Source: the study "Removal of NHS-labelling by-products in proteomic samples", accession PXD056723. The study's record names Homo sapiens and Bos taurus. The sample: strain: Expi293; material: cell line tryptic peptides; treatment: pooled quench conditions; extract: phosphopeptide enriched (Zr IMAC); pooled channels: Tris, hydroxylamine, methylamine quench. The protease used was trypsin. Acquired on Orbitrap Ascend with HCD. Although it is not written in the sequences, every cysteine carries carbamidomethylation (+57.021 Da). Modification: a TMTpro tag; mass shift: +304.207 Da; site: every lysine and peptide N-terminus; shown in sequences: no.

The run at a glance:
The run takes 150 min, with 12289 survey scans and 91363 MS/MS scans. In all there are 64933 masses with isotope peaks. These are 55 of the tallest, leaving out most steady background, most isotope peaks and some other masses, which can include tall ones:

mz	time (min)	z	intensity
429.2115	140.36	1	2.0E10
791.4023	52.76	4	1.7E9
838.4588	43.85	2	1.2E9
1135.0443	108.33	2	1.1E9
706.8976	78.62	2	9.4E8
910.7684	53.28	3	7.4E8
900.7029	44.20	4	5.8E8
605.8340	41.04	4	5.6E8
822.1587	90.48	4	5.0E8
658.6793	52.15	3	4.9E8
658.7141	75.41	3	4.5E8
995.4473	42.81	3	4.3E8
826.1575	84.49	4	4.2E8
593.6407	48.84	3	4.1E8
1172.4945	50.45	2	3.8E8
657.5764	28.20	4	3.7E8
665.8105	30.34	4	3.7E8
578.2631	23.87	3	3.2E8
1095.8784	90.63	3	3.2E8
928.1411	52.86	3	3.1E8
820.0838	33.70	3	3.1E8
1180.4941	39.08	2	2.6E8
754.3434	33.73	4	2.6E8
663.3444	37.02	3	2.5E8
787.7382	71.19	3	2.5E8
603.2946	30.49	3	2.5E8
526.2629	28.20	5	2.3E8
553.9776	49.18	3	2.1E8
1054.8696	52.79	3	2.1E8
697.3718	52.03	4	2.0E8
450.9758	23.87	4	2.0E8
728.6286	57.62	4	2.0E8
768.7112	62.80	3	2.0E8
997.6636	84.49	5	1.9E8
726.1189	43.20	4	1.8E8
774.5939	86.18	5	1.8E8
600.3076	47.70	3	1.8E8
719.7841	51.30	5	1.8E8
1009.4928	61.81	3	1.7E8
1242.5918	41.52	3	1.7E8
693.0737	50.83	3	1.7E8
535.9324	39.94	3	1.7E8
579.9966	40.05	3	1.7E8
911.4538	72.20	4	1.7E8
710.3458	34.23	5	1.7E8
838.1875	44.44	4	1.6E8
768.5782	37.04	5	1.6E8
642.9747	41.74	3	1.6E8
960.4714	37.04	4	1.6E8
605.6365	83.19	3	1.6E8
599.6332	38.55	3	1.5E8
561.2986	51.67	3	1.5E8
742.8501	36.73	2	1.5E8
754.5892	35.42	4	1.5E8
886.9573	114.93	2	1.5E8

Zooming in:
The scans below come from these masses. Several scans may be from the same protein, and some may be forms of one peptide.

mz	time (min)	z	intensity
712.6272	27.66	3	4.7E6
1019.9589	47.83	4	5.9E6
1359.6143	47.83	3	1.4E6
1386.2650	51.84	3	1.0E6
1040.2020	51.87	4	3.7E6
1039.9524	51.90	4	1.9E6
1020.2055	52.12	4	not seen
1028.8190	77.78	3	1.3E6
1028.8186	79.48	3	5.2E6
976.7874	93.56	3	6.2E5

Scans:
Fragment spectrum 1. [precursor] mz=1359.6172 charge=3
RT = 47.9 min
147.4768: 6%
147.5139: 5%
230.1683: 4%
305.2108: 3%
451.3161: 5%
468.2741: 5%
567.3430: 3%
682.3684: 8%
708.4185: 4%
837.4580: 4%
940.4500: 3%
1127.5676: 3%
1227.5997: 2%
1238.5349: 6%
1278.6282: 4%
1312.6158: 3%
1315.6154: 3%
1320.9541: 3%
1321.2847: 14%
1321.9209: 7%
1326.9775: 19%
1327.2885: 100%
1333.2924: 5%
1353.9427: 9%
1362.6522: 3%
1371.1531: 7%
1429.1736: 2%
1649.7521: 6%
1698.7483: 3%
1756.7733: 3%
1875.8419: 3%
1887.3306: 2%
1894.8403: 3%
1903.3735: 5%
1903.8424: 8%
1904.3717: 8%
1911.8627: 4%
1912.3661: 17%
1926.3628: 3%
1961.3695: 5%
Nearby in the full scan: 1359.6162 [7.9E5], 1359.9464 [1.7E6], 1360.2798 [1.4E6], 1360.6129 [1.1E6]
Fragment annotation: 305.2108 (cleaved tag); 451.3161 (y1+); 468.2741 (b1+); 567.3430 (b2+); 682.3684 (b3+); 708.4185 (y3+); 837.4580 (y4+); 940.4500 (b5+); 1227.5997 (y18++); 1238.5349 (b8-H3PO4+); 1353.9427 (parent-NH3+++); 1362.6522 (y21-NH3++); 1371.1531 (y21++)
Candidate: YVDEENS[Phospho]DGETSNHRLQETSSQSYVEEQK (0.85)
Protein: Protein KRI1 homolog (KRI1, Q8N9T8)

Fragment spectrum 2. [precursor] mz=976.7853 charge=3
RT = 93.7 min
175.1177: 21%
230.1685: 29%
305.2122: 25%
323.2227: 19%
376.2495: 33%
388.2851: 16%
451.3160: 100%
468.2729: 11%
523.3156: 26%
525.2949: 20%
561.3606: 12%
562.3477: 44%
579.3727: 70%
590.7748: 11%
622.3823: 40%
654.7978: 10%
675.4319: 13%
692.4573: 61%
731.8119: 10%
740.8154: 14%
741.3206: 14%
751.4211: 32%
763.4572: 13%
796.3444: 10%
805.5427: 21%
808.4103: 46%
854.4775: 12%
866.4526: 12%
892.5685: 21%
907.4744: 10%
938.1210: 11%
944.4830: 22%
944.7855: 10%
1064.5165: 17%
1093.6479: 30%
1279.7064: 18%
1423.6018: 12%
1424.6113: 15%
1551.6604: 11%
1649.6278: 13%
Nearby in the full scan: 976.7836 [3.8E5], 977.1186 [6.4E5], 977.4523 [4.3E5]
Fragment annotation: 305.2122 (cleaved tag); 376.2495 (b1+); 451.3160 (y1+); 523.3156 (b2+); 561.3606 (y2-H2O+); 562.3477 (y2-NH3+); 579.3727 (y2+); 622.3823 (b3+); 675.4319 (y3-NH3+); 692.4573 (y3+); 751.4211 (b4+); 805.5427 (y4+); 866.4526 (b5+); 892.5685 (y5+); 1064.5165 (b7-H3PO4+); 1093.6479 (y8+); 1279.7064 (y10+); 1423.6018 (b10-H3PO4+); 1424.6113 (b10-H3PO4+ isotope); 1551.6604 (b12-H3PO4+); 1649.6278 (b12+)
Candidate: AFVEDS[Phospho]EDEDGAGEGGSSLLQK (0.99)
Protein: Protein KRI1 homolog (KRI1, Q8N9T8)

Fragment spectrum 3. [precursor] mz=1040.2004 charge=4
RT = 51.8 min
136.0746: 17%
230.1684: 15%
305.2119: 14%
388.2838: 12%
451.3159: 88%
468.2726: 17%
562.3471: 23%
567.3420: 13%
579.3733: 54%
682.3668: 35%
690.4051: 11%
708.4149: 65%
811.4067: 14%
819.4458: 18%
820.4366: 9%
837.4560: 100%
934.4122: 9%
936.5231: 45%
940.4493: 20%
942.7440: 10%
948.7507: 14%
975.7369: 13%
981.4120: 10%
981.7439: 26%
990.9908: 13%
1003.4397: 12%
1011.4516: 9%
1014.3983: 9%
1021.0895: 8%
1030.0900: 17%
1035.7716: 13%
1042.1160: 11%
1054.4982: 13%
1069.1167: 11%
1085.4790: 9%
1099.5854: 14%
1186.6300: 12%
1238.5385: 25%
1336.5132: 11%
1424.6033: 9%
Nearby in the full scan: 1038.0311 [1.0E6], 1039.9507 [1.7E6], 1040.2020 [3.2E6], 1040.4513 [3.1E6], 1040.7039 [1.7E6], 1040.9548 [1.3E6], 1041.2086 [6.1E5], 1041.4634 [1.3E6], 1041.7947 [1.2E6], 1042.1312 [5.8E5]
Fragment annotation: 136.0746 (Imm-Y); 305.2119 (cleaved tag); 451.3159 (y1+); 468.2726 (b1+); 562.3471 (y2-NH3+); 567.3420 (b2+); 579.3733 (y2+); 682.3668 (b3+); 690.4051 (y3-H2O+); 708.4149 (y3+); 811.4067 (b4+); 819.4458 (y4-H2O+); 820.4366 (y4-NH3+); 837.4560 (y4+); 936.5231 (y5+); 940.4493 (b5+); 1054.4982 (b6+); 1099.5854 (y6+); 1238.5385 (b8-H3PO4+); 1336.5132 (b8+); 1424.6033 (b10-H3PO4+)
Candidate: YVDEENS[Phospho]DGETS[Phospho]NHRLQETSSQSYVEEQK selected as M+1 (0.25); or YVDEENS[Phospho]DGETSNHRLQETS[Phospho]SQSYVEEQK selected as M+1 (0.20); or YVDEENS[Phospho]DGETSNHRLQETSS[Phospho]QSYVEEQK selected as M+1 (0.20); or YVDEENS[Phospho]DGETSNHRLQET[Phospho]SSQSYVEEQK selected as M+1 (0.10)
Protein: Protein KRI1 homolog (KRI1, Q8N9T8), if the peptide is right

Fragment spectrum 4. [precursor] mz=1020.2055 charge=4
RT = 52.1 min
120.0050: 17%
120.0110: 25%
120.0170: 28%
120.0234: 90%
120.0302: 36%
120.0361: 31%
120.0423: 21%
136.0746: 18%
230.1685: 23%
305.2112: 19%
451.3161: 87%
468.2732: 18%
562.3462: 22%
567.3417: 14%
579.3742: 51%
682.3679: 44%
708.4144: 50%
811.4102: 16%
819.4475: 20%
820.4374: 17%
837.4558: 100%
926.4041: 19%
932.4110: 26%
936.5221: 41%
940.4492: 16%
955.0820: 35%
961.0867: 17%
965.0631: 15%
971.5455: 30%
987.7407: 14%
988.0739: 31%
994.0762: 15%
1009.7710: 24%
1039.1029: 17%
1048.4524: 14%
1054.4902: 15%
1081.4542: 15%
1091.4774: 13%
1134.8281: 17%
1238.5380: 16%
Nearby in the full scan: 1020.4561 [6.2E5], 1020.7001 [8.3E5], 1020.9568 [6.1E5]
Fragment annotation: 136.0746 (Imm-Y); 305.2112 (cleaved tag); 451.3161 (y1+); 468.2732 (b1+); 562.3462 (y2-NH3+); 567.3417 (b2+); 579.3742 (y2+); 682.3679 (b3+); 708.4144 (y3+); 811.4102 (b4+); 819.4475 (y4-H2O+); 820.4374 (y4-NH3+); 837.4558 (y4+); 936.5221 (y5+); 940.4492 (b5+); 1054.4902 (b6+); 1238.5380 (b8-H3PO4+)
Candidate: YVDEENS[Phospho]DGETSNHRLQETSSQSYVEEQK selected as M+1 (0.15); or YVDEENS[Phospho]DGETSN[Deamidated]HRLQETSSQSYVEEQK (0.10); or YVDEENSDGETS[Phospho]NHRLQETSSQSYVEEQK selected as M+1 (0.10); or YVDEENSDGETSNHRLQETSSQS[Phospho]YVEEQK selected as M+1 (0.10)
Protein: Protein KRI1 homolog (KRI1, Q8N9T8), if the peptide is right

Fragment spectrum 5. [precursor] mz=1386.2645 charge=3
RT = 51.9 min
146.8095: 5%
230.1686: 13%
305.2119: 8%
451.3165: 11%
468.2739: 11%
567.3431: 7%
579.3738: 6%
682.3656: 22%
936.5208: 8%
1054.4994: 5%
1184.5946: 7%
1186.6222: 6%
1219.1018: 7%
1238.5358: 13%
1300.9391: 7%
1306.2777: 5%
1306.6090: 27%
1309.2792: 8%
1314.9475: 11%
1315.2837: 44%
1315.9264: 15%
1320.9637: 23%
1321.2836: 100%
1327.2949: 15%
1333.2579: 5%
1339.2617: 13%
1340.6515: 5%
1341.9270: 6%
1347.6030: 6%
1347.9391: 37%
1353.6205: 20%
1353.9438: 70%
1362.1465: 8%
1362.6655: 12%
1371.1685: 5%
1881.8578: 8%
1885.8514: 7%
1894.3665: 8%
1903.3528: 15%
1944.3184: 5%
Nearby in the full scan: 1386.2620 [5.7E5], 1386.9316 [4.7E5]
Fragment annotation: 305.2119 (cleaved tag); 451.3165 (y1+); 468.2739 (b1+); 567.3431 (b2+); 579.3738 (y2+); 682.3656 (b3+); 936.5208 (y5+); 1054.4994 (b6+); 1186.6222 (y7+); 1238.5358 (b8-H3PO4+); 1353.6205 (parent-H3PO4+++); 1353.9438 (parent-H3PO4+++ isotope); 1362.1465 (y21-H3PO4++)
Candidate: YVDEENS[Phospho]DGETSNHRLQETS[Phospho]SQSYVEEQK (0.25); or YVDEENS[Phospho]DGETSNHRLQETSS[Phospho]QSYVEEQK (0.20); or YVDEENS[Phospho]DGETS[Phospho]NHRLQETSSQSYVEEQK (0.20); or YVDEENS[Phospho]DGETSNHRLQET[Phospho]SSQSYVEEQK (0.10)
Protein: Protein KRI1 homolog (KRI1, Q8N9T8), if the peptide is right

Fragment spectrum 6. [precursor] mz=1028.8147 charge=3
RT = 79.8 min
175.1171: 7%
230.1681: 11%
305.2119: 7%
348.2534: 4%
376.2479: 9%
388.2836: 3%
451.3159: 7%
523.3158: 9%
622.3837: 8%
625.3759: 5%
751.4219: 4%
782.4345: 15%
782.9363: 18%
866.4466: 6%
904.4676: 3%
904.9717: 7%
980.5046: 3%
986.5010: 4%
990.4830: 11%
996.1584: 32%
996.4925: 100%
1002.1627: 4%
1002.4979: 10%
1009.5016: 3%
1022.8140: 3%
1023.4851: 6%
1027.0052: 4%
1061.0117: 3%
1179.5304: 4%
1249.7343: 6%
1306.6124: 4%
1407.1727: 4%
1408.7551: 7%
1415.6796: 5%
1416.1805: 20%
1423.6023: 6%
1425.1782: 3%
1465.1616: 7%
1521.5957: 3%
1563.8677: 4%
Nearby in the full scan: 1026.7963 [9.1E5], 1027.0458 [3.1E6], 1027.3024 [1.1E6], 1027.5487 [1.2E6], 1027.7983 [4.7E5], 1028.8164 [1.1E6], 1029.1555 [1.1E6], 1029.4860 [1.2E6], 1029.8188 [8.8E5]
Against scan 2, the neutral mass is about 156.09 Da heavier. Shared peaks include scan 2's b1+, b2+, b3+, b4+ and b5+. Moved by the same mass: that scan's y8+ to 1249.7343 (y9+ here).
Fragment annotation: 175.1171 (y1+); 305.2119 (cleaved tag); 348.2534 (a1+); 376.2479 (b1+); 523.3158 (b2+); 622.3837 (b3+); 625.3759 (y9++); 751.4219 (b4+); 782.4345 (y13++); 782.9363 (y13++ isotope); 866.4466 (b5+); 904.4676 (y15++); 996.1584 (parent-H3PO4+++); 996.4925 (parent-H3PO4+++ isotope); 1022.8140 (parent-H2O+++); 1061.0117 (y18-H3PO4++); 1179.5304 (b8-H3PO4+); 1249.7343 (y9+); 1423.6023 (b10-H3PO4+); 1521.5957 (b10+); 1563.8677 (y13+)
Candidate: AFVEDS[Phospho]EDEDGAGEGGSSLLQKR (0.90)
Protein: Protein KRI1 homolog (KRI1, Q8N9T8)

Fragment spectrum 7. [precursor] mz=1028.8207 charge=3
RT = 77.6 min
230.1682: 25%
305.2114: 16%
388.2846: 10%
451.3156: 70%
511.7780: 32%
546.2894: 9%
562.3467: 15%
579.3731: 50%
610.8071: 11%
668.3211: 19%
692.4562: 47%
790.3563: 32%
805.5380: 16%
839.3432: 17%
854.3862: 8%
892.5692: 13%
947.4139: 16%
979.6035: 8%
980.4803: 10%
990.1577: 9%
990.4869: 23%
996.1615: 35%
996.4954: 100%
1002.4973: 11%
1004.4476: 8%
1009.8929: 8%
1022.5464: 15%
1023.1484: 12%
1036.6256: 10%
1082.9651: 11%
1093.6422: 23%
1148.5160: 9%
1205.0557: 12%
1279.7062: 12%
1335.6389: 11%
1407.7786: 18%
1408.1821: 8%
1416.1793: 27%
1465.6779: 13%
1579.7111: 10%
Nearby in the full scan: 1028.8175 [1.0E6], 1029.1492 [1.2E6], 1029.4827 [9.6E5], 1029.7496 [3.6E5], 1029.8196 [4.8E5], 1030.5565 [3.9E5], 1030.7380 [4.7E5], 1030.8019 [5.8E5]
Against scan 2, this peptide measures about 156.11 Da heavier. The peaks in common include scan 2's y1+, y2+, y3+, y4+, y5+, y8+ and y10+. Moved by the same mass: that scan's b5+ to 1022.5464 (b6+ here).
Fragment annotation: 305.2114 (cleaved tag); 451.3156 (y1+); 511.7780 (b6++); 546.2894 (b7-H3PO4++); 562.3467 (y2-NH3+); 579.3731 (y2+); 610.8071 (b8-H3PO4++); 668.3211 (b9-H3PO4++); 692.4562 (y3+); 790.3563 (b11-H3PO4++); 805.5380 (y4+); 839.3432 (b11++); 854.3862 (b13-H3PO4++); 892.5692 (y5+); 947.4139 (b15-H3PO4++); 979.6035 (y6+); 996.1615 (parent-H3PO4+++); 996.4954 (parent-H3PO4+++ isotope); 1022.5464 (b6+); 1023.1484 (parent-NH3+++); 1036.6256 (y7+); 1093.6422 (y8+); 1279.7062 (y10+); 1335.6389 (b9-H3PO4+); 1579.7111 (b11-H3PO4+)
Candidate: RAFVEDS[Phospho]EDEDGAGEGGSSLLQK (0.99)
Protein: Protein KRI1 homolog (KRI1, Q8N9T8)

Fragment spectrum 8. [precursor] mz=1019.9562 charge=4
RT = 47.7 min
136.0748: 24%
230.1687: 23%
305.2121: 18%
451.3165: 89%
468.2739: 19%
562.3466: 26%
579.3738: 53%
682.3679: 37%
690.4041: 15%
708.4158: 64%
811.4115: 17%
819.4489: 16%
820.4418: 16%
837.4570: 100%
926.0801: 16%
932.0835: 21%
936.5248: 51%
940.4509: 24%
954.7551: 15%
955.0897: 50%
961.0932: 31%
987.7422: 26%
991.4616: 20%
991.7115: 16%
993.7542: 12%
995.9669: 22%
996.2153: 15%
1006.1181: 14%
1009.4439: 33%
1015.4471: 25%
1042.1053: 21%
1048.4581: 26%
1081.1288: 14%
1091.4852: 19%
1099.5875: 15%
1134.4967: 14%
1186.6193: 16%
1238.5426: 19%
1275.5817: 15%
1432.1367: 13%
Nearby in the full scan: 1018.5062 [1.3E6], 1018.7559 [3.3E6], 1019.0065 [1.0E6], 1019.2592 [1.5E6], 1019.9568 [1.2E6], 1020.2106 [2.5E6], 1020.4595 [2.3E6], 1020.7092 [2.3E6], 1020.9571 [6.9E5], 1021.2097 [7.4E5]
Fragment annotation: 136.0748 (Imm-Y); 305.2121 (cleaved tag); 451.3165 (y1+); 468.2739 (b1+); 562.3466 (y2-NH3+); 579.3738 (y2+); 682.3679 (b3+); 690.4041 (y3-H2O+); 708.4158 (y3+); 811.4115 (b4+); 819.4489 (y4-H2O+); 837.4570 (y4+); 936.5248 (y5+); 940.4509 (b5+); 1099.5875 (y6+); 1186.6193 (y7+); 1238.5426 (b8-H3PO4+)
Candidate: YVDEENS[Phospho]DGETSNHRLQETSSQSYVEEQK (0.40); or YVDEENSDGETS[Phospho]NHRLQETSSQSYVEEQK (0.15); or YVDEENSDGETSNHRLQETS[Phospho]SQSYVEEQK (0.15); or YVDEENSDGETSNHRLQETSS[Phospho]QSYVEEQK (0.10)
Protein: Protein KRI1 homolog (KRI1, Q8N9T8), if the peptide is right

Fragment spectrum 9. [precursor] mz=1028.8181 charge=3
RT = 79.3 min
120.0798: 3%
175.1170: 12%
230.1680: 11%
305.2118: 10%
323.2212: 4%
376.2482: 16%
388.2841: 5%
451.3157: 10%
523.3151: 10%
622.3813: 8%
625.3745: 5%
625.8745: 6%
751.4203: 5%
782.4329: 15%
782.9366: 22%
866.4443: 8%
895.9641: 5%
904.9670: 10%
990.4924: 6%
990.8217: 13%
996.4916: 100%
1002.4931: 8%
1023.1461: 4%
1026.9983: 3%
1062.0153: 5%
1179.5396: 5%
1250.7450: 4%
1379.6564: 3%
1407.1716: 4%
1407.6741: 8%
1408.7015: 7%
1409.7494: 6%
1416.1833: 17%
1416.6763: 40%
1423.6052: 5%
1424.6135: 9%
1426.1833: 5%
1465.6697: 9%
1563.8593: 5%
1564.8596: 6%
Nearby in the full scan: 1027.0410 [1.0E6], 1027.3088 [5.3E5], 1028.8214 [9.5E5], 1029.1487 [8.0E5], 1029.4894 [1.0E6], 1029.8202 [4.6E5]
Same precursor as scan 6 and at about the same time. The peaks in common include that scan's b2+, b3+, b4+, b5+, y1+, y9++, y13+ and y13++.
Fragment annotation: 120.0798 (Imm-F); 175.1170 (y1+); 305.2118 (cleaved tag); 376.2482 (b1+); 523.3151 (b2+); 622.3813 (b3+); 625.3745 (y9++); 625.8745 (y9++ isotope); 751.4203 (b4+); 782.4329 (y13++); 782.9366 (y13++ isotope); 866.4443 (b5+); 1023.1461 (parent-NH3+++); 1179.5396 (b8-H3PO4+); 1423.6052 (b10-H3PO4+); 1563.8593 (y13+); 1564.8596 (y13+ isotope)
Candidate: AFVEDS[Phospho]EDEDGAGEGGSSLLQKR (0.90)
Protein: Protein KRI1 homolog (KRI1, Q8N9T8)

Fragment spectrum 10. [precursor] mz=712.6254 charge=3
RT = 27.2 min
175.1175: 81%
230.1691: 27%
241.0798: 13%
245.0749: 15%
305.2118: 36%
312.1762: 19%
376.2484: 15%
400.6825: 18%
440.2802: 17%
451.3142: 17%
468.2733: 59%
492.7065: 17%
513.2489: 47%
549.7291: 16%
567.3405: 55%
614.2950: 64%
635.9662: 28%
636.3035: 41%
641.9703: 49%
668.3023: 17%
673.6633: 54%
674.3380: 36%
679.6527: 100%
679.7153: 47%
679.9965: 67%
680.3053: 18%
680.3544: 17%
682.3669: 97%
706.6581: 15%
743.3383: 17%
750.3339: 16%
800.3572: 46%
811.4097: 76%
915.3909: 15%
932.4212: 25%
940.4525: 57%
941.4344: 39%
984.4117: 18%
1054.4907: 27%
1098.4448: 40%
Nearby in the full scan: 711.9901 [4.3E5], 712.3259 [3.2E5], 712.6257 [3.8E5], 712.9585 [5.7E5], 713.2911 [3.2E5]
Relative to scan 1, the neutral mass is about 1940.98 Da lighter. The peaks in common include that scan's b1+, b2+, b3+ and b5+.
Fragment annotation: 175.1175 (y1+); 245.0749 (internal-DE); 305.2118 (cleaved tag); 312.1762 (y2+); 400.6825 (y7++); 440.2802 (a1+); 468.2733 (b1+); 492.7065 (y9-H3PO4++); 513.2489 (y4+); 549.7291 (y10-H3PO4++); 567.3405 (b2+); 614.2950 (y5+); 682.3669 (b3+); 743.3383 (y6+); 800.3572 (y7+); 811.4097 (b4+); 915.3909 (y8+); 940.4525 (b5+); 984.4117 (y9-H3PO4+); 1054.4907 (b6+); 1098.4448 (y10-H3PO4+)
Candidate: YVDEENS[Phospho]DGETSNHR (0.99)
Protein: Protein KRI1 homolog (KRI1, Q8N9T8)

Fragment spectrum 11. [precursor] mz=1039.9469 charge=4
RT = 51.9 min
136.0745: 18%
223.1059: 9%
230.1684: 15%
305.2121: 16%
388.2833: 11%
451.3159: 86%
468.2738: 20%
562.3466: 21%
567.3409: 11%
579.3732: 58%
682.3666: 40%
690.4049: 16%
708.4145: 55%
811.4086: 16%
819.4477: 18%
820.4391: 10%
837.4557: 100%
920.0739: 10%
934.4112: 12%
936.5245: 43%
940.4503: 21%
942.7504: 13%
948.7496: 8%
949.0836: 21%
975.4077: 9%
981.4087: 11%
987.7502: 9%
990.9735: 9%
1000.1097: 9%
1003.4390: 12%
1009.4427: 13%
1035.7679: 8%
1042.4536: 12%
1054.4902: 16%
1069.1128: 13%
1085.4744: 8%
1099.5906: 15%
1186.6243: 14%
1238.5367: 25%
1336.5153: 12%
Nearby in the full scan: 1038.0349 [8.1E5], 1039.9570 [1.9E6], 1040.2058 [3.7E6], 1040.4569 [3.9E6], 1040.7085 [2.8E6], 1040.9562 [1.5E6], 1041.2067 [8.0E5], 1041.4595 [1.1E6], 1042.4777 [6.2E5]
Fragment annotation: 136.0745 (Imm-Y); 305.2121 (cleaved tag); 451.3159 (y1+); 468.2738 (b1+); 562.3466 (y2-NH3+); 567.3409 (b2+); 579.3732 (y2+); 682.3666 (b3+); 690.4049 (y3-H2O+); 708.4145 (y3+); 811.4086 (b4+); 819.4477 (y4-H2O+); 837.4557 (y4+); 936.5245 (y5+); 940.4503 (b5+); 1054.4902 (b6+); 1099.5906 (y6+); 1186.6243 (y7+); 1238.5367 (b8-H3PO4+); 1336.5153 (b8+)
Candidate: YVDEENS[Phospho]DGETSNHRLQETS[Phospho]SQSYVEEQK (0.20); or YVDEENS[Phospho]DGETS[Phospho]NHRLQETSSQSYVEEQK (0.20); or YVDEENS[Phospho]DGETSNHRLQETSS[Phospho]QSYVEEQK (0.20); or YVDEENS[Phospho]DGETSNHRLQET[Phospho]SSQSYVEEQK (0.10)
Protein: Protein KRI1 homolog (KRI1, Q8N9T8), if the peptide is right

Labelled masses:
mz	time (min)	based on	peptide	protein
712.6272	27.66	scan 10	YVDEENS[Phospho]DGETSNHR	KRI1
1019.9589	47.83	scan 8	YVDEENS[Phospho]DGETSNHRLQETSSQSYVEEQK (only a guess)	KRI1, if the peptide is right
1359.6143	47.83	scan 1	YVDEENS[Phospho]DGETSNHRLQETSSQSYVEEQK	KRI1
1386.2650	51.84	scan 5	YVDEENS[Phospho]DGETSNHRLQETS[Phospho]SQSYVEEQK (only a guess)	KRI1, if the peptide is right
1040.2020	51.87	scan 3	YVDEENS[Phospho]DGETS[Phospho]NHRLQETSSQSYVEEQK selected as M+1 (only a guess)	KRI1, if the peptide is right
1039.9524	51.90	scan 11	YVDEENS[Phospho]DGETSNHRLQETS[Phospho]SQSYVEEQK (only a guess)	KRI1, if the peptide is right
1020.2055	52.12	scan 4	YVDEENS[Phospho]DGETSNHRLQETSSQSYVEEQK selected as M+1 (only a guess)	KRI1, if the peptide is right
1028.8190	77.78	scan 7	RAFVEDS[Phospho]EDEDGAGEGGSSLLQK	KRI1
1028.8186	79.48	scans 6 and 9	AFVEDS[Phospho]EDEDGAGEGGSSLLQKR	KRI1
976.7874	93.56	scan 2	AFVEDS[Phospho]EDEDGAGEGGSSLLQK	KRI1

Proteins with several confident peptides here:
- Scans 1, 2, 6, 7, 9 and 10: 5 peptides of Protein KRI1 homolog (KRI1, Q8N9T8). These scans cover residues 130-158 and 165-188 of its 703 residues. Scans 3, 4, 5, 8 and 11 may belong here too.